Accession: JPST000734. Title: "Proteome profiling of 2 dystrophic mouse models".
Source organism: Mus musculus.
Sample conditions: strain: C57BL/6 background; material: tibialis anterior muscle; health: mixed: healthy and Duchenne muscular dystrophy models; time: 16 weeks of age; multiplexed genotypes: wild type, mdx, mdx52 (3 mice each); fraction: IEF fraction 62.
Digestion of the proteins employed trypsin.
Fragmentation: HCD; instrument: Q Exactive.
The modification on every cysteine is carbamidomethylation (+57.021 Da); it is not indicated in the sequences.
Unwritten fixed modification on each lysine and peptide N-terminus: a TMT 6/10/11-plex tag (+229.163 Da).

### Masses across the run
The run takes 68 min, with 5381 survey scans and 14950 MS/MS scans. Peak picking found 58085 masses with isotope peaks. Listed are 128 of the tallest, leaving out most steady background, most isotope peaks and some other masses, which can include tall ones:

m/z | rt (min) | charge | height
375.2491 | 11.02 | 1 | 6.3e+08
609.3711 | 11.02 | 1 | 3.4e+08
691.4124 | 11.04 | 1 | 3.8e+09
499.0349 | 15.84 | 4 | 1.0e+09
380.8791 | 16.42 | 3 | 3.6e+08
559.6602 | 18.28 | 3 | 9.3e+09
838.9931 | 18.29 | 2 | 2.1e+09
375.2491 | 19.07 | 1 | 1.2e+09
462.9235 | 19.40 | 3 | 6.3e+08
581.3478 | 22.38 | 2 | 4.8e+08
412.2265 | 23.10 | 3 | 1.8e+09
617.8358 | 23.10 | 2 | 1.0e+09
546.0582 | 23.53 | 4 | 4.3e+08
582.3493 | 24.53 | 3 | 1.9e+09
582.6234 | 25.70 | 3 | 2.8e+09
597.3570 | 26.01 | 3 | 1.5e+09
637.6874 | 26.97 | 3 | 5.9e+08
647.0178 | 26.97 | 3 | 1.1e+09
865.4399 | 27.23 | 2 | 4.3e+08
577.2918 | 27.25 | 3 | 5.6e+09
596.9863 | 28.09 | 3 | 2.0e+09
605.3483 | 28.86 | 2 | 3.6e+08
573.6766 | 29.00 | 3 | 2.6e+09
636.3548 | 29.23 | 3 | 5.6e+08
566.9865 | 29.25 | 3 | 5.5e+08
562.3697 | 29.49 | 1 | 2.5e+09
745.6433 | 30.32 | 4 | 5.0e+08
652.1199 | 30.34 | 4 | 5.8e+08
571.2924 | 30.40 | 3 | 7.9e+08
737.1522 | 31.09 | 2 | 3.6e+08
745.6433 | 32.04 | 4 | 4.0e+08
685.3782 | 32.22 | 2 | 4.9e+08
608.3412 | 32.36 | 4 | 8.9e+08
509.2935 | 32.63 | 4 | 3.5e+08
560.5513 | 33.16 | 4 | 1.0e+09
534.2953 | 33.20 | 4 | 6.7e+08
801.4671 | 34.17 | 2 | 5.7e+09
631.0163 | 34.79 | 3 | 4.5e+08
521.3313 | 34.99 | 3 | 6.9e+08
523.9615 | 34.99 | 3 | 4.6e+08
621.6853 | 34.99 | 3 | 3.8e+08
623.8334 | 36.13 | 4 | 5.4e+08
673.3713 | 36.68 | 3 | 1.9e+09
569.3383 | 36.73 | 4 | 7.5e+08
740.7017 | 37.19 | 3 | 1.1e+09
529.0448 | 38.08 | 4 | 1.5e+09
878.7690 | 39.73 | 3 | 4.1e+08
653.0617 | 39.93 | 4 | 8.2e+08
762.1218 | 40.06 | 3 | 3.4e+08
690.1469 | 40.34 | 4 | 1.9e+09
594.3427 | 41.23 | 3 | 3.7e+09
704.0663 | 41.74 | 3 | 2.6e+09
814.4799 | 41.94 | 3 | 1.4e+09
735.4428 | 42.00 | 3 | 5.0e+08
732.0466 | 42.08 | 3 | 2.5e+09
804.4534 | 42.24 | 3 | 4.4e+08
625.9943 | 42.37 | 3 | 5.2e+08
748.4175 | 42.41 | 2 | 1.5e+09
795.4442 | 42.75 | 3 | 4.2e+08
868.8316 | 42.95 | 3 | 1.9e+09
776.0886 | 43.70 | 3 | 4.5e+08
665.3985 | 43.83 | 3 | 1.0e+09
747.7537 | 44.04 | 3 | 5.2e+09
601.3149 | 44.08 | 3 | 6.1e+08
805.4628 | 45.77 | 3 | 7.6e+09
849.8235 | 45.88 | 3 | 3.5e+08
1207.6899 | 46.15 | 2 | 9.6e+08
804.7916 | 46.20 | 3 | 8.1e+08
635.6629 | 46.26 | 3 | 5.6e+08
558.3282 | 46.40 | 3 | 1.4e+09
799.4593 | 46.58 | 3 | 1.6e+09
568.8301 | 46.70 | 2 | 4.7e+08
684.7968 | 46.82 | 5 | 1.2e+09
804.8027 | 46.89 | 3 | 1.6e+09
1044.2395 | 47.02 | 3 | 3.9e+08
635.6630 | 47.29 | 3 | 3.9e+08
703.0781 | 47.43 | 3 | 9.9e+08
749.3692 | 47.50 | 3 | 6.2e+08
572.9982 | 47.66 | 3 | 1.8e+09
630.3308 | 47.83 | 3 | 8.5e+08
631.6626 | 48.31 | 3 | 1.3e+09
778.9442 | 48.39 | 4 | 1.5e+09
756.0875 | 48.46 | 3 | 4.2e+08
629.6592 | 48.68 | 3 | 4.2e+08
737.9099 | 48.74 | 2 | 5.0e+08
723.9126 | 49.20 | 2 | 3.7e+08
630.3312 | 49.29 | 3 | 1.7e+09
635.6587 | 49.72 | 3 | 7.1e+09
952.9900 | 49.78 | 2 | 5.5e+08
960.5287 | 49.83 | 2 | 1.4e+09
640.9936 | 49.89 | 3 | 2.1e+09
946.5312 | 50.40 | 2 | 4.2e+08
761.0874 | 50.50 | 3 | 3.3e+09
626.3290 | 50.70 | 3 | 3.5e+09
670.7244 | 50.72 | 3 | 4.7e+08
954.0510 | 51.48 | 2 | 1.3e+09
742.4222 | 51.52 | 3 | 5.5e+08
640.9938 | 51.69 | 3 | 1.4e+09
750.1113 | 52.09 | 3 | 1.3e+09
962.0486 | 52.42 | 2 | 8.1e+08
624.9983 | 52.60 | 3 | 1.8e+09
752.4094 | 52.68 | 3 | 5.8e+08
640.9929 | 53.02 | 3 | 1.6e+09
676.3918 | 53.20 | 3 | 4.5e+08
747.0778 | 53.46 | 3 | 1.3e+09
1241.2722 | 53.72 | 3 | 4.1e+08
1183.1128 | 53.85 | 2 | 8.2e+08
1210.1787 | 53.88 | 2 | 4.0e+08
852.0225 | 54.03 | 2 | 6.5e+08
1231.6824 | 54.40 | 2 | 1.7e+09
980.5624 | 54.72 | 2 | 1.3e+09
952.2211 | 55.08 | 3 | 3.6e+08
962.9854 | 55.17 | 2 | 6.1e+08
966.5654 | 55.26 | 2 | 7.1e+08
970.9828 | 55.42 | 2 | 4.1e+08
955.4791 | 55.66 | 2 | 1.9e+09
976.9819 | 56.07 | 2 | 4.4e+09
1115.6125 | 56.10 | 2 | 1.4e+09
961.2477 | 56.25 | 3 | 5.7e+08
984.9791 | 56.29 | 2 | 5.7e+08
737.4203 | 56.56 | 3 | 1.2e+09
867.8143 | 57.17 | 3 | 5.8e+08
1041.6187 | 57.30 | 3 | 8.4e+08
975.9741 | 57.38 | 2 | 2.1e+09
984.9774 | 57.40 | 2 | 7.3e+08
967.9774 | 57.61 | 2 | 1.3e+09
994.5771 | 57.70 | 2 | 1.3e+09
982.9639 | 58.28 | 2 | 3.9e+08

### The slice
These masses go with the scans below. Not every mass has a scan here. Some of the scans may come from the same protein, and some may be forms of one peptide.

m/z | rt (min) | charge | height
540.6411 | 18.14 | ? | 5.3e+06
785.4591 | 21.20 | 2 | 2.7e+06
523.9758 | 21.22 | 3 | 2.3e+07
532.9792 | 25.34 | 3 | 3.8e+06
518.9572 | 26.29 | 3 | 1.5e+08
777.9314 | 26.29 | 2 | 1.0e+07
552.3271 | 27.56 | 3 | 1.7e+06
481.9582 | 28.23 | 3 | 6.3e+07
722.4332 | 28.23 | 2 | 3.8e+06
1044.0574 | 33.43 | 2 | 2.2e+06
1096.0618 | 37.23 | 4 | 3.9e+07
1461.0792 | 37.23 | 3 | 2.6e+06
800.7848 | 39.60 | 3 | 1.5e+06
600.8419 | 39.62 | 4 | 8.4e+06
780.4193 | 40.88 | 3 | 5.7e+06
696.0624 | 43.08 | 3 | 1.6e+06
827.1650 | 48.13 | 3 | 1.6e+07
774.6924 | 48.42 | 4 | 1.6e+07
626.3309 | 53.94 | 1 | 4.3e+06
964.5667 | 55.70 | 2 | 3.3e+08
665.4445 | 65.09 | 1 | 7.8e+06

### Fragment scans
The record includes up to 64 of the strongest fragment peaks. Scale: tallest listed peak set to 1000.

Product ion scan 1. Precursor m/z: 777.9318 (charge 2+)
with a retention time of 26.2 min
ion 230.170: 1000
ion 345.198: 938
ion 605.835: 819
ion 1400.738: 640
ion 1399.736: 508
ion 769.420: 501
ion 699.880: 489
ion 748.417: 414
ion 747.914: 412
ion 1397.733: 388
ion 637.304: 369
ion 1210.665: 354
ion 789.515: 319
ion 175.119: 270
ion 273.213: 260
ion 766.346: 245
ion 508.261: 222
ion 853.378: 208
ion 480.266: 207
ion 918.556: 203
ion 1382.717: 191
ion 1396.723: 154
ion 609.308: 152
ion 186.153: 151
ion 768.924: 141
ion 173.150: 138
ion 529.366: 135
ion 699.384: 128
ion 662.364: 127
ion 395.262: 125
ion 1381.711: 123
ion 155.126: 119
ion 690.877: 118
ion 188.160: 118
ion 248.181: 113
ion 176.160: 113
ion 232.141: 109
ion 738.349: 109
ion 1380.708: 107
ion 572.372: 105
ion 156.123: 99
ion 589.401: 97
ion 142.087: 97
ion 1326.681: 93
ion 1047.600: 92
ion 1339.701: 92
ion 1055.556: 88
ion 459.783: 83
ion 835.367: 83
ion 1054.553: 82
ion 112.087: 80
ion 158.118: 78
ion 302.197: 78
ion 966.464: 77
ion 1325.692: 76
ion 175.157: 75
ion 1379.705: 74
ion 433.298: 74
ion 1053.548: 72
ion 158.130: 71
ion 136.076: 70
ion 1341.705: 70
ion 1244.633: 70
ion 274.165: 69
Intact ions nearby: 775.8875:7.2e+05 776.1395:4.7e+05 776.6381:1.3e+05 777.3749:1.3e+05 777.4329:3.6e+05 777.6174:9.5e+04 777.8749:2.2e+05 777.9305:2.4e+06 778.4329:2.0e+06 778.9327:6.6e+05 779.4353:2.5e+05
Call: DYEESIKGR
Match probability: 99%
From: Nebulin (Neb, A0A571BF58)
Fragment matches:
112.087 R-17 immonium
136.076 Y immonium
175.119 y1
230.170 cleaved tag
232.141 y2
345.198 b1
395.262 y5^2
459.783 y6^2
480.266 a2
508.261 b2
572.372 y3-17
589.401 y3
605.835 y8^2
609.308 a3
637.304 b3
662.364 b7^2
690.877 b8^2
738.349 a4
766.346 b4
768.924 precursor-18^2
769.420 precursor-17^2
789.515 y5
835.367 b5-18
853.378 b5
918.556 y6
966.464 b6
1047.600 y7
1210.665 y8

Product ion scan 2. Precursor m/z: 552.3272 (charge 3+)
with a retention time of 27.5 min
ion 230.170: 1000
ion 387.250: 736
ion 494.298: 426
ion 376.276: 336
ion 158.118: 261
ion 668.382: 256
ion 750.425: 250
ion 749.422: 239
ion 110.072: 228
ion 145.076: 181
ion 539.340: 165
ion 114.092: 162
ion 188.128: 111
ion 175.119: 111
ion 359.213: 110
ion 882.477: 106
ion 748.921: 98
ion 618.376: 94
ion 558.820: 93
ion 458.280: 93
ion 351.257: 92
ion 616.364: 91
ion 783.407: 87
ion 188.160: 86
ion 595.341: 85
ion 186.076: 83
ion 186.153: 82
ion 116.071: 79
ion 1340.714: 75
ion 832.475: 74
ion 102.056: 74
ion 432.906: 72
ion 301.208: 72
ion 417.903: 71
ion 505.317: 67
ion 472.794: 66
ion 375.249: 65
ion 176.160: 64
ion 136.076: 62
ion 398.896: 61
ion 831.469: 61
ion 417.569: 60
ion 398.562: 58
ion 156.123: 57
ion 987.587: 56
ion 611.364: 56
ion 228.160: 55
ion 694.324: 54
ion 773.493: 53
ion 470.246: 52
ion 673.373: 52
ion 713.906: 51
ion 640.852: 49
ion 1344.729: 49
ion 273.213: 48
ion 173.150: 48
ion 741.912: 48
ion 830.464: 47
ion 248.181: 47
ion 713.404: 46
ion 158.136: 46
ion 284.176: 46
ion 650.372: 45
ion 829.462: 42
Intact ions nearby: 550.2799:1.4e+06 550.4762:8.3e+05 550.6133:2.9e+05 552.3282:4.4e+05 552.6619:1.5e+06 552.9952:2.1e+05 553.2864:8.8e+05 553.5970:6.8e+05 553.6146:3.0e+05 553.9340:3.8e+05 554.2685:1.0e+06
Call: AKDVDEYK
Match probability: 99%
From: PH and SEC7 domain-containing protein 3 (Psd3, Q2PFD7)
Fragment matches:
102.056 E immonium
136.076 Y immonium
230.170 cleaved tag
273.213 a1
301.208 b1
376.276 y1
387.250 b3^2
494.298 b5^2
539.340 y2
558.820 b6^2
650.372 y3-18
668.382 y3
773.493 b3
783.407 y4
882.477 y5
987.587 b5

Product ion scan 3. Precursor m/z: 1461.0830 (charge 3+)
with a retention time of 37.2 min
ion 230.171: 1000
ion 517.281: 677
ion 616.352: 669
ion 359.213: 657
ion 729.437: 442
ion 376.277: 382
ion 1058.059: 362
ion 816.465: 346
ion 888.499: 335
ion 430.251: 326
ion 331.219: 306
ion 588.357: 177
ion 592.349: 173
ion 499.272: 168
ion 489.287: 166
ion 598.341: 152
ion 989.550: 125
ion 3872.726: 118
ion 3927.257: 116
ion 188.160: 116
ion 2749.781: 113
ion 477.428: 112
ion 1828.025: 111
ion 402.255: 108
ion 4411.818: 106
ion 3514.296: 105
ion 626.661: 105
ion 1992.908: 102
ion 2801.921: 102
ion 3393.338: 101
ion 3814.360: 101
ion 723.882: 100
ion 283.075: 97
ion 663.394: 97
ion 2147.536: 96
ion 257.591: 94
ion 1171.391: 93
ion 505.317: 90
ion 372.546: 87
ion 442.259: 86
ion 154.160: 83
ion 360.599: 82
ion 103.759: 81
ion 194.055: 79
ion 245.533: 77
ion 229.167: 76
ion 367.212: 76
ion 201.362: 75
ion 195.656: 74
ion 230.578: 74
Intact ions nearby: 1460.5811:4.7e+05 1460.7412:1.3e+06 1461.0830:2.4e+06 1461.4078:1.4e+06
Call: EASVLSPTATSSGKDSHISPVSDACSTGTTTPQASEK as its M+2 isotope
Match probability: 90%
From: Nascent polypeptide-associated complex subunit alpha, muscle-specific form (Naca, P70670)
Fragment matches:
230.171 cleaved tag
331.219 a1
359.213 b1
376.277 y1
402.255 a2
430.251 b2
489.287 a3
499.272 b3-18
505.317 y2
517.281 b3
588.357 a4
592.349 y3
598.341 b4-18
616.352 b4
663.394 y4
729.437 b5
816.465 b6
888.499 y6
989.550 y7

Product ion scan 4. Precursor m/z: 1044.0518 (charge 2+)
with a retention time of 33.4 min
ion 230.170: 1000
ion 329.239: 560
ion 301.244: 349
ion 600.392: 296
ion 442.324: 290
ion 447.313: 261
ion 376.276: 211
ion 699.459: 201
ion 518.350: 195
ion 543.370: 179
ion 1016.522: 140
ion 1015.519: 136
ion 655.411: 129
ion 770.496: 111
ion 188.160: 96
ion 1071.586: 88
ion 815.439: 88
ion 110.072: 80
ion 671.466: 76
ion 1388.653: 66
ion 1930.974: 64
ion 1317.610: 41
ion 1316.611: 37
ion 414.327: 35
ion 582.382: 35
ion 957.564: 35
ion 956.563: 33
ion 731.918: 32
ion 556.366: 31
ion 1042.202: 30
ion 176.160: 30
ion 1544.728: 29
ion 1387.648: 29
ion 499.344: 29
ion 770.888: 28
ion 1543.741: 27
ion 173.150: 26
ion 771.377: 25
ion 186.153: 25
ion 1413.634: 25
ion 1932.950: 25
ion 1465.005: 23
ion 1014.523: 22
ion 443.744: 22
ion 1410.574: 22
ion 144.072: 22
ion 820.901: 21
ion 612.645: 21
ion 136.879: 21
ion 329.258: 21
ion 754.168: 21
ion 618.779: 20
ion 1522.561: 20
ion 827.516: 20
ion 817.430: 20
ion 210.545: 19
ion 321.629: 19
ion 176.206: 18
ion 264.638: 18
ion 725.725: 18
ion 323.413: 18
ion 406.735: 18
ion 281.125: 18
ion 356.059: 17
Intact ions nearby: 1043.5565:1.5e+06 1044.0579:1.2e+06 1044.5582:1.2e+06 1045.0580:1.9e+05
Call: VLTGVAGEDAECHAAK as its M+1 isotope
Match probability: 90%
From: Importin-7 (Ipo7, Q9EPL8)
Fragment matches:
110.072 H immonium
230.170 cleaved tag
301.244 a1
329.239 b1
376.276 y1
414.327 a2
442.324 b2
447.313 y2
518.350 y3
543.370 b3
582.382 b4-18
600.392 b4
655.411 y4
671.466 a5
699.459 b5
770.496 b6
815.439 y5
827.516 b7
956.563 b8
957.564 b8 M+1
1015.519 y7
1016.522 y7 M+1
1071.586 b9
1316.611 y10
1317.610 y10 M+1
1387.648 y11
1388.653 y11 M+1
1543.741 y13

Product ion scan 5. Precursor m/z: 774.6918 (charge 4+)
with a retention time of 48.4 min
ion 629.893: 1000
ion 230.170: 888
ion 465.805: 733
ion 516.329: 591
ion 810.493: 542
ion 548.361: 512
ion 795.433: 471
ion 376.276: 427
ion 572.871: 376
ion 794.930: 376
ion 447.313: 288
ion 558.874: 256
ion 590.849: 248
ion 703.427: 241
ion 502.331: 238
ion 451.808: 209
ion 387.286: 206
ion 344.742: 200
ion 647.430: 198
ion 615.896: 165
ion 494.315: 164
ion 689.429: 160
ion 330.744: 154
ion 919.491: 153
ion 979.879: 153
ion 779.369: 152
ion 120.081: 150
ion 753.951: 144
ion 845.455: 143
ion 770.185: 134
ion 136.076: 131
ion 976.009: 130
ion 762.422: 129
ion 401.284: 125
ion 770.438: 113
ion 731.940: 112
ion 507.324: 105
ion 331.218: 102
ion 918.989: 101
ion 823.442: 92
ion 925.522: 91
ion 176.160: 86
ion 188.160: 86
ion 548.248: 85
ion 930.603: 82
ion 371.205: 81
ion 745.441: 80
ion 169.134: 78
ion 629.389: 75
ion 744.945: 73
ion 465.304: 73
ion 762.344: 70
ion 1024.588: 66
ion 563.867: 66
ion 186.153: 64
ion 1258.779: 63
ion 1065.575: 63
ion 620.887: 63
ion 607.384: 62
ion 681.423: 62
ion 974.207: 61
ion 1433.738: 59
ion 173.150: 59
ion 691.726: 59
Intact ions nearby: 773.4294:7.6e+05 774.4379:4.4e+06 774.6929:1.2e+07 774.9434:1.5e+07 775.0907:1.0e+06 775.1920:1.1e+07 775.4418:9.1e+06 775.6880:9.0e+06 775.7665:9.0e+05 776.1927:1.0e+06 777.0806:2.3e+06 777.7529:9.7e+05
Call: not identified

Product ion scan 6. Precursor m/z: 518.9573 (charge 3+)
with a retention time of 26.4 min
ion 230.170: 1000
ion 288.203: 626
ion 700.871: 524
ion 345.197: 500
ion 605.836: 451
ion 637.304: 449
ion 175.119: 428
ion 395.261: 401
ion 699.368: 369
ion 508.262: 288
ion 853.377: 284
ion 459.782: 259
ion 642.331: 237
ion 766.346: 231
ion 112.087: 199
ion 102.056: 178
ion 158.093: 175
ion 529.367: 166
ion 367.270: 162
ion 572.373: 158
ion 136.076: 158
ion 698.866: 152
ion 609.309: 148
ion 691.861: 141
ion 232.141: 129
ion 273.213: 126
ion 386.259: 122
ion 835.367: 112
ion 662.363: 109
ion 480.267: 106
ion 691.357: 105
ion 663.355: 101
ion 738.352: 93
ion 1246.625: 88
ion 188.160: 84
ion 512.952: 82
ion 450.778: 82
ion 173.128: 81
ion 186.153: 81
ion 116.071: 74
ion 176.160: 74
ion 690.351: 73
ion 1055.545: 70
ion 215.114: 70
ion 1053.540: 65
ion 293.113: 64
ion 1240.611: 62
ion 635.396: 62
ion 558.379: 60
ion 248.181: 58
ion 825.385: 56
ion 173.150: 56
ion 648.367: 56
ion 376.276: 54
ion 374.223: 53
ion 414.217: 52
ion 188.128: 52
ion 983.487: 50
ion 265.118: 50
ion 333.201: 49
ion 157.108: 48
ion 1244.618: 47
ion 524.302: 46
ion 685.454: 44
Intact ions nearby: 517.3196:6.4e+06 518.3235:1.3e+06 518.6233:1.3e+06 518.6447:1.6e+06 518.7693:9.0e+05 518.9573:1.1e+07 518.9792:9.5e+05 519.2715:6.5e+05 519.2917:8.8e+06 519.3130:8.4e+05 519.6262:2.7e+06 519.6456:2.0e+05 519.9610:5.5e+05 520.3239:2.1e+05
Same neutral mass as scan 1, at another charge and at about the same time. Recurring here: that scan's b4, b5, b7^2, y1, y2, y5^2, y6^2 and y8^2.
Call: DYEESIKGR
Match probability: 99%
From: Nebulin (Neb, A0A571BF58)
Fragment matches:
102.056 E immonium
112.087 R-17 immonium
136.076 Y immonium
157.108 y1-18
158.093 y1-17
175.119 y1
215.114 y2-17
230.170 cleaved tag
232.141 y2
265.118 internal YE-28
293.113 internal YE
345.197 b1
386.259 y5-18^2
395.261 y5^2
450.778 y6-18^2
459.782 y6^2
480.267 a2
508.262 b2
512.952 precursor-18^3
524.302 y7^2
558.379 internal SIK
572.373 y3-17
605.836 y8^2
609.309 a3
637.304 b3
662.363 b7^2
685.454 y4-17
738.352 a4
766.346 b4
825.385 a5
835.367 b5-18
853.377 b5

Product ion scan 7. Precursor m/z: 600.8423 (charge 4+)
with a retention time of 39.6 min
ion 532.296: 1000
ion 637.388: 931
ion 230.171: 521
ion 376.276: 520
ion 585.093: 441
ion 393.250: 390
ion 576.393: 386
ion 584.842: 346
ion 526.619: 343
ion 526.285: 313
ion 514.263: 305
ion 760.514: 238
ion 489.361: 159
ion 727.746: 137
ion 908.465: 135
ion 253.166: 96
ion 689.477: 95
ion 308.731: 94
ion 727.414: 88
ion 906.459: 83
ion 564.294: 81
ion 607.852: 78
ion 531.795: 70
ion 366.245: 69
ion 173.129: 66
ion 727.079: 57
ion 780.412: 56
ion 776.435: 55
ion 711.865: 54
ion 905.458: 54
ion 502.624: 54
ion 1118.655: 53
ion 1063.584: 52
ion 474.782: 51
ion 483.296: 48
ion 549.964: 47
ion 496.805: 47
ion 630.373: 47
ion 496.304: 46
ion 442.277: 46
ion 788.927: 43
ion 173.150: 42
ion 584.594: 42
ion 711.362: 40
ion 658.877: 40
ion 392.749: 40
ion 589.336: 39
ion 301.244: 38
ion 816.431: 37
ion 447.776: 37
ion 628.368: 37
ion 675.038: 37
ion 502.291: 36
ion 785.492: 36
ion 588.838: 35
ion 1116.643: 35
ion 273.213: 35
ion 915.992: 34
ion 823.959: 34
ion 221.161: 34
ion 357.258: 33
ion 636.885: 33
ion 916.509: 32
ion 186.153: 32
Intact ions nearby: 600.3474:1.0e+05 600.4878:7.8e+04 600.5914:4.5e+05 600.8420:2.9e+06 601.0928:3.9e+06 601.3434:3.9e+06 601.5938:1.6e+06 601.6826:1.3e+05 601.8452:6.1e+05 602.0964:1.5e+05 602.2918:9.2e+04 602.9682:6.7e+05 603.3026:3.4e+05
Call: M[Oxidation]KDYDLREDAISIK
Match probability: 99%
From: Nebulin (Neb, A0A571BF58)
Fragment matches:
230.171 cleaved tag
376.276 y1
489.361 y2
514.263 internal DLRE
564.294 b5^2
576.393 y3
584.842 precursor-64^4
585.093 precursor-64^4 M+1
637.388 y9^2
689.477 y4
760.514 y5
776.435 y11^2
785.492 b3-64
1063.584 b5-64

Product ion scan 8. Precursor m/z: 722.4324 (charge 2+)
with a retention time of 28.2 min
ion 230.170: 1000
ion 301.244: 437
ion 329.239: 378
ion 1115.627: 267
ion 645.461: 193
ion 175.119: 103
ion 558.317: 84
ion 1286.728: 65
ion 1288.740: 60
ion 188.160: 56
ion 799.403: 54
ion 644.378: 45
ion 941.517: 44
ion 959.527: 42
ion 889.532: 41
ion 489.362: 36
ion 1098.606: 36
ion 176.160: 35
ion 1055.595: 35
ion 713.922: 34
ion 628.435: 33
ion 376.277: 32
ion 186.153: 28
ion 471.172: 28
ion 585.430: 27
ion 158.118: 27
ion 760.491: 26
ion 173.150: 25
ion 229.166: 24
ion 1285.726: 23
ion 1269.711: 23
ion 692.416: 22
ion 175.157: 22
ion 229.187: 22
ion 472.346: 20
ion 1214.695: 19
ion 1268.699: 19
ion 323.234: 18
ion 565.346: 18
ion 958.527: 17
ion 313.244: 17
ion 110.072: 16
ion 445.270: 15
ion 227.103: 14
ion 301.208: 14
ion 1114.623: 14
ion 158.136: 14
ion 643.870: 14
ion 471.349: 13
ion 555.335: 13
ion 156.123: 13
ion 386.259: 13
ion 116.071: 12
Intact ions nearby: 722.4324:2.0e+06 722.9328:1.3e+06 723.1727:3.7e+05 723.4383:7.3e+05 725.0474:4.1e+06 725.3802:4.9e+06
Call: VPEEDLKR
Match probability: 98%
From: T-complex protein 1 subunit eta (Cct7, P80313)
Fragment matches:
175.119 y1
227.103 internal PE
230.170 cleaved tag
301.244 a1
329.239 b1
445.270 y5^2
471.172 internal PEED
471.349 internal LK
555.335 b3
558.317 y7^2
628.435 y3-17
645.461 y3
713.922 precursor-17^2
760.491 y4
799.403 b5
889.532 y5
941.517 internal PEEDLK
1098.606 y7-17
1115.627 y7

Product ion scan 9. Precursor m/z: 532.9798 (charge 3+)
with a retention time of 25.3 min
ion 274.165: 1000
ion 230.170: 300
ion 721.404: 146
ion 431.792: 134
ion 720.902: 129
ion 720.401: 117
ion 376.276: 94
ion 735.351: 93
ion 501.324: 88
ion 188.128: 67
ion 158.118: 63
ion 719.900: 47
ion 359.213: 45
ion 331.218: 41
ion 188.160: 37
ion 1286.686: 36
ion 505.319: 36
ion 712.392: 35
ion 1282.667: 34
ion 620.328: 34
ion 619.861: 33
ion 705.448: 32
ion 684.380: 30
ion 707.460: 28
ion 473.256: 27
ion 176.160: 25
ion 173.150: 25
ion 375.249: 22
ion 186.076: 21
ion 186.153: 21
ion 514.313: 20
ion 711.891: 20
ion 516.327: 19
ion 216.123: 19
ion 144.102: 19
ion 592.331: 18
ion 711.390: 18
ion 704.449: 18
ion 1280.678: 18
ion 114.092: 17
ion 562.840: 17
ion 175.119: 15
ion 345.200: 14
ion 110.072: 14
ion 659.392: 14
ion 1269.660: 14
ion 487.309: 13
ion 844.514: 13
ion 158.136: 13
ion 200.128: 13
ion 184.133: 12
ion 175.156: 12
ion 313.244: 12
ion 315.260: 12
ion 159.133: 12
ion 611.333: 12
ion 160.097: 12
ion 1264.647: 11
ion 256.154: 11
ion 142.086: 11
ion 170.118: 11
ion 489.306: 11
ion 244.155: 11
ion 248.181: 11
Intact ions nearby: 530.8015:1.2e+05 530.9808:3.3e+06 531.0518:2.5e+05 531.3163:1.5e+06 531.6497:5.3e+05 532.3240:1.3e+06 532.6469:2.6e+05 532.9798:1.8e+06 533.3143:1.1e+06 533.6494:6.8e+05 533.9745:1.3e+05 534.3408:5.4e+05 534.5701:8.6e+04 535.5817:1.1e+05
Call: ENFDKEK
Match probability: 99%
From: Nebulin (Neb, A0A571BF58)
Fragment matches:
230.170 cleaved tag
244.155 y2-18^2
331.218 a1
359.213 b1
376.276 y1
431.792 y3^2
473.256 b2
487.309 y2-18
489.306 y4^2
505.319 y2
562.840 y5^2
592.331 a3
611.333 b6^2
619.861 y6^2
620.328 b3
735.351 b4

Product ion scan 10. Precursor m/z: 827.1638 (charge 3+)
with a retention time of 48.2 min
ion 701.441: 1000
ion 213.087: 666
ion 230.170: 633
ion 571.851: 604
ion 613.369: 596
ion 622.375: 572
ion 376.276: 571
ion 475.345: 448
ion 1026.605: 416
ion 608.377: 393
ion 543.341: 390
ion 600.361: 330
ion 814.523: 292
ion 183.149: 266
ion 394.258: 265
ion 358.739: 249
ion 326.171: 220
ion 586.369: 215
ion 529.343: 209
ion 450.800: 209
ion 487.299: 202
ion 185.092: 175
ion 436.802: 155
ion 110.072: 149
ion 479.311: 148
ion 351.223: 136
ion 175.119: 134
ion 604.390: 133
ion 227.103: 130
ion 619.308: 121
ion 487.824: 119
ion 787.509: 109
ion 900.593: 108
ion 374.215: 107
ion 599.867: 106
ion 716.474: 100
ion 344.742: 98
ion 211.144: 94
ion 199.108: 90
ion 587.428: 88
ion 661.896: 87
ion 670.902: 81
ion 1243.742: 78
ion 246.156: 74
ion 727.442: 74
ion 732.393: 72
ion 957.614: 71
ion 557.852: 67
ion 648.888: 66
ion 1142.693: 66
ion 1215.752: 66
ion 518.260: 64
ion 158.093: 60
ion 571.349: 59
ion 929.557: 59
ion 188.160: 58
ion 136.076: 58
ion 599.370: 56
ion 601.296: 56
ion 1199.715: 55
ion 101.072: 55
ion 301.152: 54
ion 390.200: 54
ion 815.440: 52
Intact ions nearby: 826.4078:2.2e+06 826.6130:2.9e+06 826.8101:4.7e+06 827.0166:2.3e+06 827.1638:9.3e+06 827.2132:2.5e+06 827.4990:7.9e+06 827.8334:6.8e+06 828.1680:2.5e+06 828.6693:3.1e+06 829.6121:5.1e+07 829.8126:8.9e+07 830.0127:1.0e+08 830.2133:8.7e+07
Call: KEAIGQGTPIPDLPEVK
Match probability: 99%
From: Nebulin (Neb, A0A571BF58)
Fragment matches:
101.072 Q immonium
183.149 internal PI-28
185.092 internal PD-28
199.108 internal TP
211.144 internal PI
213.087 internal PD
227.103 internal PE
230.170 cleaved tag
326.171 internal IPD
351.223 y4^2
358.739 b2^2
376.276 y1
394.258 b3^2
450.800 b4^2
475.345 y2
479.311 b5^2
543.341 b6^2
571.851 b7^2
587.428 b1
604.390 y3
613.369 b8-18^2
622.375 b8^2
661.896 b9-18^2
670.902 b9^2
701.441 y4
716.474 b2
727.442 b10^2
787.509 b3
814.523 y5
900.593 b4
929.557 y6
957.614 b5
1026.605 y7
1142.693 b7
1215.752 a8
1243.742 b8

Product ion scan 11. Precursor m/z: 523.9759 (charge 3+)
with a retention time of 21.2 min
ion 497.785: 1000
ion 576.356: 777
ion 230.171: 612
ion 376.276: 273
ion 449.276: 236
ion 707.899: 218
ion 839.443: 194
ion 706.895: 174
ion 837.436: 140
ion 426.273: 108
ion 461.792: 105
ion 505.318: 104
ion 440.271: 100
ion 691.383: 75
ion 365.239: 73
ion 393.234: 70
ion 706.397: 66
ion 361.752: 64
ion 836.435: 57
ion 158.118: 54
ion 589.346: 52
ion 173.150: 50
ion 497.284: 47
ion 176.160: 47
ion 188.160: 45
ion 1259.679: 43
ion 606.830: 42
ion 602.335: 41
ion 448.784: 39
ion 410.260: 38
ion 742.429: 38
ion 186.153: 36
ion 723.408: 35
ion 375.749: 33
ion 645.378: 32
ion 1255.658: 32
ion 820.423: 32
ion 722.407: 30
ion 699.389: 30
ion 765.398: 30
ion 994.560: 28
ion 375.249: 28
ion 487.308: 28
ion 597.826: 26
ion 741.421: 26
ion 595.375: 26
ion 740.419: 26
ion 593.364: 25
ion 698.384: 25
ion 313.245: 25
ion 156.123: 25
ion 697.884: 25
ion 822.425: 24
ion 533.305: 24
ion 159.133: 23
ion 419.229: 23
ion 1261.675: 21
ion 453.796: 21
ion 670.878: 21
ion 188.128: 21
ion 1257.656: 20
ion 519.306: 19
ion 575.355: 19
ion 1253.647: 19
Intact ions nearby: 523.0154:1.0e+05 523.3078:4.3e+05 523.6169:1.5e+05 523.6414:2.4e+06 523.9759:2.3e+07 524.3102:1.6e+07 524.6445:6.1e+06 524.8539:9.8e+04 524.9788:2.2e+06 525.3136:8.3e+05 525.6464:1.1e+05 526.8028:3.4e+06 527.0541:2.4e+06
Call: YKEDAEK
Match probability: 99%
From: Nebulin (Neb, A0A571BF58)
Fragment matches:
230.171 cleaved tag
365.239 a1
375.749 b2^2
376.276 y1
393.234 b1
440.271 b3^2
487.308 y2-18
497.785 b4^2
505.318 y2
533.305 b5^2
576.356 y3
589.346 y6^2
597.826 b6^2
602.335 internal KED
691.383 y4
820.423 y5
994.560 b4

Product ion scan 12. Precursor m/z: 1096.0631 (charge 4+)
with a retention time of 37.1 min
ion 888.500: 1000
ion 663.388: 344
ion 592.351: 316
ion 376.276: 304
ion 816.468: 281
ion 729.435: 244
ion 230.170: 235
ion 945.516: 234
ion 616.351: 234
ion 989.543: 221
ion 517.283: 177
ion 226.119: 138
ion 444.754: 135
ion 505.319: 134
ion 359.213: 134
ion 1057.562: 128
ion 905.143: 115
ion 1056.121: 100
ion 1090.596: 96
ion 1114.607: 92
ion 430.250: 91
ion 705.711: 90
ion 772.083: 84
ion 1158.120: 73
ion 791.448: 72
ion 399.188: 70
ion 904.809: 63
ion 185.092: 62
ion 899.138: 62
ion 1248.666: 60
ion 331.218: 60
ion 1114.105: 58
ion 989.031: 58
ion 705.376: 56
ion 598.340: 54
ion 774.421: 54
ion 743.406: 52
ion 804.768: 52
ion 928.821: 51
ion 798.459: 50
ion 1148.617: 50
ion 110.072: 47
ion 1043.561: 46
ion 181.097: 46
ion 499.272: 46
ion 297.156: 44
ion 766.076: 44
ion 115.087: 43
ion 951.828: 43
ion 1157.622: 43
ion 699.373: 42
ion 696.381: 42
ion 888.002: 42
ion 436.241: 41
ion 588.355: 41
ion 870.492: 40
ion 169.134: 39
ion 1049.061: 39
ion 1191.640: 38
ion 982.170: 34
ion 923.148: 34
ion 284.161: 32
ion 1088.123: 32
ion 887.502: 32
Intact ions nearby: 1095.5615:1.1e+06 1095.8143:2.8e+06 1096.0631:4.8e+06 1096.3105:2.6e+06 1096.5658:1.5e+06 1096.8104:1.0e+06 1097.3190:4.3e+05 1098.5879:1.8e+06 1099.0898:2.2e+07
Call: EASVLSPTATSSGKDSHISPVSDACSTGTTTPQASEK as its M+2 isotope
Match probability: 99%
From: Nascent polypeptide-associated complex subunit alpha, muscle-specific form (Naca, P70670)
Fragment matches:
110.072 H immonium
185.092 internal SP
226.119 internal PQ
230.170 cleaved tag
284.161 internal SPV
297.156 internal PQA
331.218 a1
359.213 b1
376.276 y1
399.188 internal PVSD
430.250 b2
436.241 y6-17^2
444.754 y6^2
499.272 b3-18
505.319 y2
517.283 b3
588.355 a4
592.351 y3
598.340 b4-18
616.351 b4
663.388 y4
705.376 b17^3
705.711 b17^3 M+1
729.435 b5
772.083 b19^3
774.421 y5-17
791.448 y5
798.459 b6-18
816.468 b6
870.492 y6-18
888.002 b14^2
888.500 y6
904.809 b23^3
905.143 b23^3 M+1
945.516 b15^2
989.031 b16^2
989.543 y7
1057.562 b17^2
1090.596 y8
1114.105 b18^2
1114.607 b18^2 M+1
1148.617 b19-18^2
1157.622 b19^2
1158.120 b19^2 M+1
1191.640 y9
1248.666 y10

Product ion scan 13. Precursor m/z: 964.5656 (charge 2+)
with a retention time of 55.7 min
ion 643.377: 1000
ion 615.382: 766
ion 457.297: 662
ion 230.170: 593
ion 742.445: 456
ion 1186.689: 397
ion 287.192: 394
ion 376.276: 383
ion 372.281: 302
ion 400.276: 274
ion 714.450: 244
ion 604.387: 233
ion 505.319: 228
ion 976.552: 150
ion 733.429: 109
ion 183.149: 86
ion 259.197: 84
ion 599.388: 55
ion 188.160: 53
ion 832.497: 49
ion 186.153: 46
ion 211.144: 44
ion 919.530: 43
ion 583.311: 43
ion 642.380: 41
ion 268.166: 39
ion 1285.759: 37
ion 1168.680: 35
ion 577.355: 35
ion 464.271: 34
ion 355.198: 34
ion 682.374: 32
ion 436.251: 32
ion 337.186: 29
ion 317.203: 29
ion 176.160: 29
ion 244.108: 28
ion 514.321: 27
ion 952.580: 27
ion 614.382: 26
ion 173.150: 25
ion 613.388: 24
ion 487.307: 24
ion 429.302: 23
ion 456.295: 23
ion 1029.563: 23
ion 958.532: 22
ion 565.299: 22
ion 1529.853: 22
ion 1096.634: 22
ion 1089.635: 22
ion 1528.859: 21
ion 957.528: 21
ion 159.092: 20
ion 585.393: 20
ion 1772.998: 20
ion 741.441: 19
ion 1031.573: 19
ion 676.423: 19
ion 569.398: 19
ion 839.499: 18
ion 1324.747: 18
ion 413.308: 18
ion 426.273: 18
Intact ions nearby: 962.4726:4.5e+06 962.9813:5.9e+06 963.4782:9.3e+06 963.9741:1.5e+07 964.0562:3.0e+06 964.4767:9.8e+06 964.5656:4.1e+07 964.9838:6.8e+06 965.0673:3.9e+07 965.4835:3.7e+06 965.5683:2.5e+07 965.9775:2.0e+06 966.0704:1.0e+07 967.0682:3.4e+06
Call: GIGWVPIGSVEVEK
Match probability: 98%
From: Nebulin (Neb, A0A571BF58)
Fragment matches:
159.092 W immonium
183.149 internal PI-28
211.144 internal PI
230.170 cleaved tag
244.108 internal GW
259.197 a1
268.166 internal PIG
287.192 b1
355.198 internal PIGS
372.281 a2
376.276 y1
400.276 b2
429.302 a3
457.297 b3
487.307 y2-18
505.319 y2
583.311 internal PIGSVE
604.387 y3
615.382 a4
643.377 b4
714.450 a5
733.429 y4
742.445 b5
832.497 y5
839.499 b6
919.530 y6
952.580 b7
958.532 y7-18
976.552 y7
1089.635 y8
1096.634 b9
1168.680 y9-18
1186.689 y9
1285.759 y10
1324.747 b11
1528.859 y12
1529.853 y12 M+1

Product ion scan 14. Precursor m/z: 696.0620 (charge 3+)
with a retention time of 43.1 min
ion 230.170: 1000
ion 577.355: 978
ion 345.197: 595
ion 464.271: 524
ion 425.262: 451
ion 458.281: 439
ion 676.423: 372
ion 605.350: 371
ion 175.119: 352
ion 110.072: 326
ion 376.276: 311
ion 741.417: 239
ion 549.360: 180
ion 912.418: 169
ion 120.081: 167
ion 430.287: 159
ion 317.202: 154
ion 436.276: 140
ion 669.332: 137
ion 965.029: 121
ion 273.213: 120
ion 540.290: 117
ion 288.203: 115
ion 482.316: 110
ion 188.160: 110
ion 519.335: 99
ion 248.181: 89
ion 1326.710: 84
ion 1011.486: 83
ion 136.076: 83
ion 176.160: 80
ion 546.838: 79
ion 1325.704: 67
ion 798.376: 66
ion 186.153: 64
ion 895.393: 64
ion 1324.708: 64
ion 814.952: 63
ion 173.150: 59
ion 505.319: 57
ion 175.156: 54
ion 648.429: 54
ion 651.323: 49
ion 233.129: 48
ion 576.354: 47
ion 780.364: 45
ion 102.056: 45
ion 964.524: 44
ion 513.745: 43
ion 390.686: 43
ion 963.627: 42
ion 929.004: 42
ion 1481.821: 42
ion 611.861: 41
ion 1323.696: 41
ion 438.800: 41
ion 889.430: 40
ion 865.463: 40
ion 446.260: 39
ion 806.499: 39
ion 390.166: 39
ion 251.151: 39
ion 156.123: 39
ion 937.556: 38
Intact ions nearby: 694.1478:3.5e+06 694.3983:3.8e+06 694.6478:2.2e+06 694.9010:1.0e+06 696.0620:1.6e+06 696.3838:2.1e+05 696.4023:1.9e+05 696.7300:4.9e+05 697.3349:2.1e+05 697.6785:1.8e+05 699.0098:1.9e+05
Call: DLFPYEESKE[Methyl]K
Match probability: 90%
From: Hepatoma-derived growth factor (Hdgf, P51859)
Fragment matches:
102.056 E immonium
120.081 F immonium
136.076 Y immonium
230.170 cleaved tag
317.202 a1
345.197 b1
376.276 y1
390.166 internal PYE
430.287 a2
438.800 y3^2
458.281 b2
482.316 y4^2
519.335 y2
546.838 y5^2
577.355 a3
605.350 b3
741.417 y8^2
814.952 y9^2
865.463 b5
963.627 y4
1481.821 y8

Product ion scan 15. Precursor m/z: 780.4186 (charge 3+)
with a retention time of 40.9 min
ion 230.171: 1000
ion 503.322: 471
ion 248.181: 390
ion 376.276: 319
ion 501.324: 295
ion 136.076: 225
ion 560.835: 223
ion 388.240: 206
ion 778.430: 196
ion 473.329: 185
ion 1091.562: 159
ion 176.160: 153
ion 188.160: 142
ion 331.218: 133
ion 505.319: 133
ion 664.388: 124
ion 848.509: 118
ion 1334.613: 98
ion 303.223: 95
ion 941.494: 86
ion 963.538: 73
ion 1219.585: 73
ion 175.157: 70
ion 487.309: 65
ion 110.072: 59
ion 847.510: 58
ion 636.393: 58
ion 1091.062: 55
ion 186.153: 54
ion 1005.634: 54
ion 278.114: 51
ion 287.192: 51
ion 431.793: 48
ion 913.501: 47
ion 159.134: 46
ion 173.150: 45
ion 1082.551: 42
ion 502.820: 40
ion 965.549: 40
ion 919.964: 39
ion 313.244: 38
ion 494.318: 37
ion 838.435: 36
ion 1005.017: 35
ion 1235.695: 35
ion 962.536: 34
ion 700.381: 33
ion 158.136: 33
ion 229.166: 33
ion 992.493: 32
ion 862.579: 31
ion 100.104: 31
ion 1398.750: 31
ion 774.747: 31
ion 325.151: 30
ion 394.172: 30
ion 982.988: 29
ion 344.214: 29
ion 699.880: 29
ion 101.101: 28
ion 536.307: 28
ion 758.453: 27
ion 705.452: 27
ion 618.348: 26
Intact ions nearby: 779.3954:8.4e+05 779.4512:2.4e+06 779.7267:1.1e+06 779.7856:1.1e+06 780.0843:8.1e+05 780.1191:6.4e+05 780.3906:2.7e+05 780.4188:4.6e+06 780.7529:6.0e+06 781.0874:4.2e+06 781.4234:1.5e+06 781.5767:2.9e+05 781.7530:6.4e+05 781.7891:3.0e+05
Call: TGLYNYYDDE[Methyl]KEK
Match probability: 90%
From: Serpin H1 (Serpinh1, P19324)
Fragment matches:
136.076 Y immonium
230.171 cleaved tag
278.114 internal YN
303.223 a1
331.218 b1
376.276 y1
388.240 b2
431.793 y3^2
473.329 a3
487.309 y2-18
494.318 y4-18^2
501.324 b3
503.322 y4^2
505.319 y2
560.835 y5^2
618.348 y6^2
636.393 a4
664.388 b4
699.880 y7^2
700.381 y7^2 M+1
774.747 precursor-17^3
778.430 b5
838.435 y9^2
862.579 y3
913.501 a6
919.964 y10^2
941.494 b6
1005.017 y12^2
1005.634 y4
1219.585 b8
1235.695 y6
1334.613 b9
1398.750 y7

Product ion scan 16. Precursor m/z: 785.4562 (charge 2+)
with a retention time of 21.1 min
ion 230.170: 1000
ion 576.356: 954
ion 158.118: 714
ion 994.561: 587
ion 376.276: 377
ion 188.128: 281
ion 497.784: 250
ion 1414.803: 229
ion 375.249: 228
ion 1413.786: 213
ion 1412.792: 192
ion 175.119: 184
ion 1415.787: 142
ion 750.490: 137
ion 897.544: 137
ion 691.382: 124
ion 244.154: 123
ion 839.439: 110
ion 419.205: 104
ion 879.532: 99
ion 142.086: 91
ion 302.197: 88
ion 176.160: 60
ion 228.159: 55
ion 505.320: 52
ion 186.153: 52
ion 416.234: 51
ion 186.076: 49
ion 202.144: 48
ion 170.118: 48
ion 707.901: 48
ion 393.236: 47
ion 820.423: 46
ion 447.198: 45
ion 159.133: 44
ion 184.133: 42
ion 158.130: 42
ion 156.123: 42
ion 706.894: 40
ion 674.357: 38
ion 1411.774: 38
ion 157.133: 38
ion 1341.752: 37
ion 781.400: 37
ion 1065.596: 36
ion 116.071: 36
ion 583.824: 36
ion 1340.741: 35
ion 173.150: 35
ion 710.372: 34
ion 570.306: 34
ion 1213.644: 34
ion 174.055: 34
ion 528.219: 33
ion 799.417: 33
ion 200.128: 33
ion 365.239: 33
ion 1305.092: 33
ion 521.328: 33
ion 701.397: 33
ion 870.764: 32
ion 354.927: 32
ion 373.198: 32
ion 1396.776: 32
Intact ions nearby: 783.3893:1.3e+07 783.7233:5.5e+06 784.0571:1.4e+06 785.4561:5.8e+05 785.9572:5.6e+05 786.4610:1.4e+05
The same neutral mass as scan 11, at another charge and at about the same time. Shared peaks include that scan's b1, b4, b4^2, y1, y2, y3, y4 and y5.
Call: YKEDAEK
Match probability: 98%
From: Nebulin (Neb, A0A571BF58)
Fragment matches:
230.170 cleaved tag
365.239 a1
376.276 y1
393.236 b1
497.784 b4^2
505.320 y2
576.356 y3
674.357 y4-17
691.382 y4
750.490 b2
820.423 y5
879.532 b3
994.561 b4
1065.596 b5

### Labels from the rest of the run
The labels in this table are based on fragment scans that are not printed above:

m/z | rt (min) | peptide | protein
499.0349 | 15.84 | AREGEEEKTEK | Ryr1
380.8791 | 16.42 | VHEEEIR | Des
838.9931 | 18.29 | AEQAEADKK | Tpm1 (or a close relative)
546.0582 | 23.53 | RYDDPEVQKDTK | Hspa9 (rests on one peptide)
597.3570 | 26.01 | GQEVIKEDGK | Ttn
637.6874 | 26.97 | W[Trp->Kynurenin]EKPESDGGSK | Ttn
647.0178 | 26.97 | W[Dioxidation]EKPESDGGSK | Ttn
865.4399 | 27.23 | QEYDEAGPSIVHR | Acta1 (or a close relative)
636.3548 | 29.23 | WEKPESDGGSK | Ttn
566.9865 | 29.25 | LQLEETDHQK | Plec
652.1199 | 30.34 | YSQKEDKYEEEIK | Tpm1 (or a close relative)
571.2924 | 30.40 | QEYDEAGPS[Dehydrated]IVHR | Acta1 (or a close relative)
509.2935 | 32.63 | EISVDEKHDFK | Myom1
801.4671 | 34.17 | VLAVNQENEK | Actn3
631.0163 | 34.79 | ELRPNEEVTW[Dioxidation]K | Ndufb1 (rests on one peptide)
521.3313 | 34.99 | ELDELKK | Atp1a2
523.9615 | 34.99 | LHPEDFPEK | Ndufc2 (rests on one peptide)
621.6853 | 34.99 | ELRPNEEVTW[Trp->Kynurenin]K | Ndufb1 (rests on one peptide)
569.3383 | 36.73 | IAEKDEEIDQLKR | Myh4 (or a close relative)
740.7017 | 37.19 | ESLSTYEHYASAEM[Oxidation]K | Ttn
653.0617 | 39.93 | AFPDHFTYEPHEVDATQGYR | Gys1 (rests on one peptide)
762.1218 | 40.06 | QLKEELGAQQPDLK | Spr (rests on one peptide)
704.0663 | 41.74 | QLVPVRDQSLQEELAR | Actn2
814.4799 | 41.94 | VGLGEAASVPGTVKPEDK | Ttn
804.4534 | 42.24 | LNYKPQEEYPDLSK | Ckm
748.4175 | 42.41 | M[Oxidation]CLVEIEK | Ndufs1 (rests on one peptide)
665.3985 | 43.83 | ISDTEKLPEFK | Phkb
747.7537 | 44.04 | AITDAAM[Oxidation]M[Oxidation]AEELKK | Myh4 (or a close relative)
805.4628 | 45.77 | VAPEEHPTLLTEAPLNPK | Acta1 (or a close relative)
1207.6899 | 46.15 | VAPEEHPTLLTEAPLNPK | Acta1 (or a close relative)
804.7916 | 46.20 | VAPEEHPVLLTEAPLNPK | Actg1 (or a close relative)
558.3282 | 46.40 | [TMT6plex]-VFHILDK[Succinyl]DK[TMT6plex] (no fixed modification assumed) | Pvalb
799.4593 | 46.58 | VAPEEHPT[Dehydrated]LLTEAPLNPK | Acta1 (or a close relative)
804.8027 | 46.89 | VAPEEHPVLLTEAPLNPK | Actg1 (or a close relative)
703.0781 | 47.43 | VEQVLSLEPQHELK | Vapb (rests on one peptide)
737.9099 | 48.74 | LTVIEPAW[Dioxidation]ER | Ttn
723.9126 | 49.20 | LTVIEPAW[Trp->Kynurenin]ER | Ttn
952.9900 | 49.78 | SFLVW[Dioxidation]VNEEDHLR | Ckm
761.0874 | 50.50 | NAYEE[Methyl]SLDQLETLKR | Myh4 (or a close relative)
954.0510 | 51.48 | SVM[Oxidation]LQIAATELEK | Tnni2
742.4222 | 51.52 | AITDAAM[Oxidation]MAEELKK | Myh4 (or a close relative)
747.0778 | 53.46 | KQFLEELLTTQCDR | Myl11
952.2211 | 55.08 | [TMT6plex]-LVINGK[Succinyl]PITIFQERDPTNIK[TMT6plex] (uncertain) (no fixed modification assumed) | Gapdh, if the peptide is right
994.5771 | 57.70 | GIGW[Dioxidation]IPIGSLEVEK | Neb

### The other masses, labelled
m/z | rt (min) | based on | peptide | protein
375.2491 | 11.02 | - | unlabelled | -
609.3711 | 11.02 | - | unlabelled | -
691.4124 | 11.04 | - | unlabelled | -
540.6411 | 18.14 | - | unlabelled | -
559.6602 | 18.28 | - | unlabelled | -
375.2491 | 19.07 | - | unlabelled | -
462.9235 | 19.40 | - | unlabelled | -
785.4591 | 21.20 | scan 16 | YKEDAEK | Neb
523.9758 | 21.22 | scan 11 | YKEDAEK | Neb
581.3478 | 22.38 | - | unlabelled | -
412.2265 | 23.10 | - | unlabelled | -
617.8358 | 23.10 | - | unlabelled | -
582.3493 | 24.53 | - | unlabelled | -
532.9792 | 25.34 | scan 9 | ENFDKEK | Neb
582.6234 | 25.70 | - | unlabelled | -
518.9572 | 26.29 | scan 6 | DYEESIKGR | Neb
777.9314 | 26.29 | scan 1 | DYEESIKGR | Neb
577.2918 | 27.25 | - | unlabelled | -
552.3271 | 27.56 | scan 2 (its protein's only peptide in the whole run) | AKDVDEYK | Psd3 (rests on one peptide)
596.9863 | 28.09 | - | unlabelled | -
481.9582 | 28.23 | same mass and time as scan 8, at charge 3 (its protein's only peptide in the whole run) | VPEEDLKR | Cct7 (rests on one peptide)
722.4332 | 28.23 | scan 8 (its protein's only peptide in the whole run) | VPEEDLKR | Cct7 (rests on one peptide)
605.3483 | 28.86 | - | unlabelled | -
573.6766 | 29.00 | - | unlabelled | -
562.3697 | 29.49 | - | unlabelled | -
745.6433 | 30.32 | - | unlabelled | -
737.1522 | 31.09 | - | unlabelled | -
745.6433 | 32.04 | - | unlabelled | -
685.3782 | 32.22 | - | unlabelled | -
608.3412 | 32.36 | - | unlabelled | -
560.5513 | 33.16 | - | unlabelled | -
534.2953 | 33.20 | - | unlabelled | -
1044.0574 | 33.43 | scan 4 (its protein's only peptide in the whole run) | VLTGVAGEDAECHAAK as its M+1 isotope | Ipo7 (rests on one peptide)
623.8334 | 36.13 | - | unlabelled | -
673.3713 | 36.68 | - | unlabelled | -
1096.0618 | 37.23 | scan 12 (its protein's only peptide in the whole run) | EASVLSPTATSSGKDSHISPVSDACSTGTTTPQASEK as its M+2 isotope | Naca (rests on one peptide)
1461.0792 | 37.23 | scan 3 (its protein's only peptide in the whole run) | EASVLSPTATSSGKDSHISPVSDACSTGTTTPQASEK as its M+2 isotope | Naca (rests on one peptide)
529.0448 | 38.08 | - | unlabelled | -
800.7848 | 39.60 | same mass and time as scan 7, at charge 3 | M[Oxidation]KDYDLREDAISIK | Neb
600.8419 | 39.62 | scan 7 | M[Oxidation]KDYDLREDAISIK | Neb
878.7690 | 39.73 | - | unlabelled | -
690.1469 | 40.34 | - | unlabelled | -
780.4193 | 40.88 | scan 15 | TGLYNYYDDE[Methyl]KEK | Serpinh1
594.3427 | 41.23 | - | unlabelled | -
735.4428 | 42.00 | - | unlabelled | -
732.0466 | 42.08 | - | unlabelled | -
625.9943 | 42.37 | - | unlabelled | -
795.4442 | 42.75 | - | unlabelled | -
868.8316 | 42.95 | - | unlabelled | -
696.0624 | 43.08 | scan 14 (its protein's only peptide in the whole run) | DLFPYEESKE[Methyl]K | Hdgf (rests on one peptide)
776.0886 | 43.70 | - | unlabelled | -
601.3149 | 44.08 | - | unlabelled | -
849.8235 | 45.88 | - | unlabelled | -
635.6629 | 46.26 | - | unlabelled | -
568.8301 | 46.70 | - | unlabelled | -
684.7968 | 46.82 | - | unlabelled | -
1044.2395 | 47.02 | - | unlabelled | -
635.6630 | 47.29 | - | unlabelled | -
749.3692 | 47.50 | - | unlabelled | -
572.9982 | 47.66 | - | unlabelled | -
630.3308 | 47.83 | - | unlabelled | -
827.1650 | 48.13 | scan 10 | KEAIGQGTPIPDLPEVK | Neb
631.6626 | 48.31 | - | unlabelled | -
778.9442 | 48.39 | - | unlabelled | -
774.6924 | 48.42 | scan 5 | unlabelled | -
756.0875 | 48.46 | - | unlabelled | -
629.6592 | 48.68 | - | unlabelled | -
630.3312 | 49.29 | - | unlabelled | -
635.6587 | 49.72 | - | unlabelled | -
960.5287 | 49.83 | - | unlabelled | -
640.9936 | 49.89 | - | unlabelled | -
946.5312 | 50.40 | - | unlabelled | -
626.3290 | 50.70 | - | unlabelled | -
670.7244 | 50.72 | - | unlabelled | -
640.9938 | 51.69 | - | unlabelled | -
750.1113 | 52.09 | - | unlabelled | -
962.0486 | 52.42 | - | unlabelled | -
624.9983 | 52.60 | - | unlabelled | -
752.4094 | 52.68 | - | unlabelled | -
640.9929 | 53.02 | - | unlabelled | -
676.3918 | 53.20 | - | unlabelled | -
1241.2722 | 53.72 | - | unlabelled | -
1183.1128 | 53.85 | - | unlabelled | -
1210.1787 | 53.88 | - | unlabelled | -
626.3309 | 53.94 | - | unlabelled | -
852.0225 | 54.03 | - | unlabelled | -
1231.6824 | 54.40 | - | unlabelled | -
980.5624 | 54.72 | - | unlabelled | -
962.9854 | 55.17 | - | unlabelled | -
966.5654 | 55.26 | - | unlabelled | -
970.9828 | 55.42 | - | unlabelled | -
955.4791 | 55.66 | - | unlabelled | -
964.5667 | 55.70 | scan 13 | GIGWVPIGSVEVEK | Neb
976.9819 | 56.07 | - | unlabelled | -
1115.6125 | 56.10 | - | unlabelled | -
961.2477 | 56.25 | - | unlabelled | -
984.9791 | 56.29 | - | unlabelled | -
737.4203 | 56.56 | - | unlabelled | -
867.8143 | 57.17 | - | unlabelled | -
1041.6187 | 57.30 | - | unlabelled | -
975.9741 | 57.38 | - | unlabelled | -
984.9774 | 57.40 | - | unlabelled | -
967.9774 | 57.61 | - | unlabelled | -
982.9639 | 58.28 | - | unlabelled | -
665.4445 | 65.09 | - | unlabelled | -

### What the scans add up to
- Scans 1, 6, 7, 9, 10, 11, 13 and 16: 6 peptides of Nebulin (Neb, A0A571BF58). These scans cover residues 3874-3887, 3977-3990, 6556-6562, 6699-6707, 6843-6849 and 6945-6961 of its 7523 residues.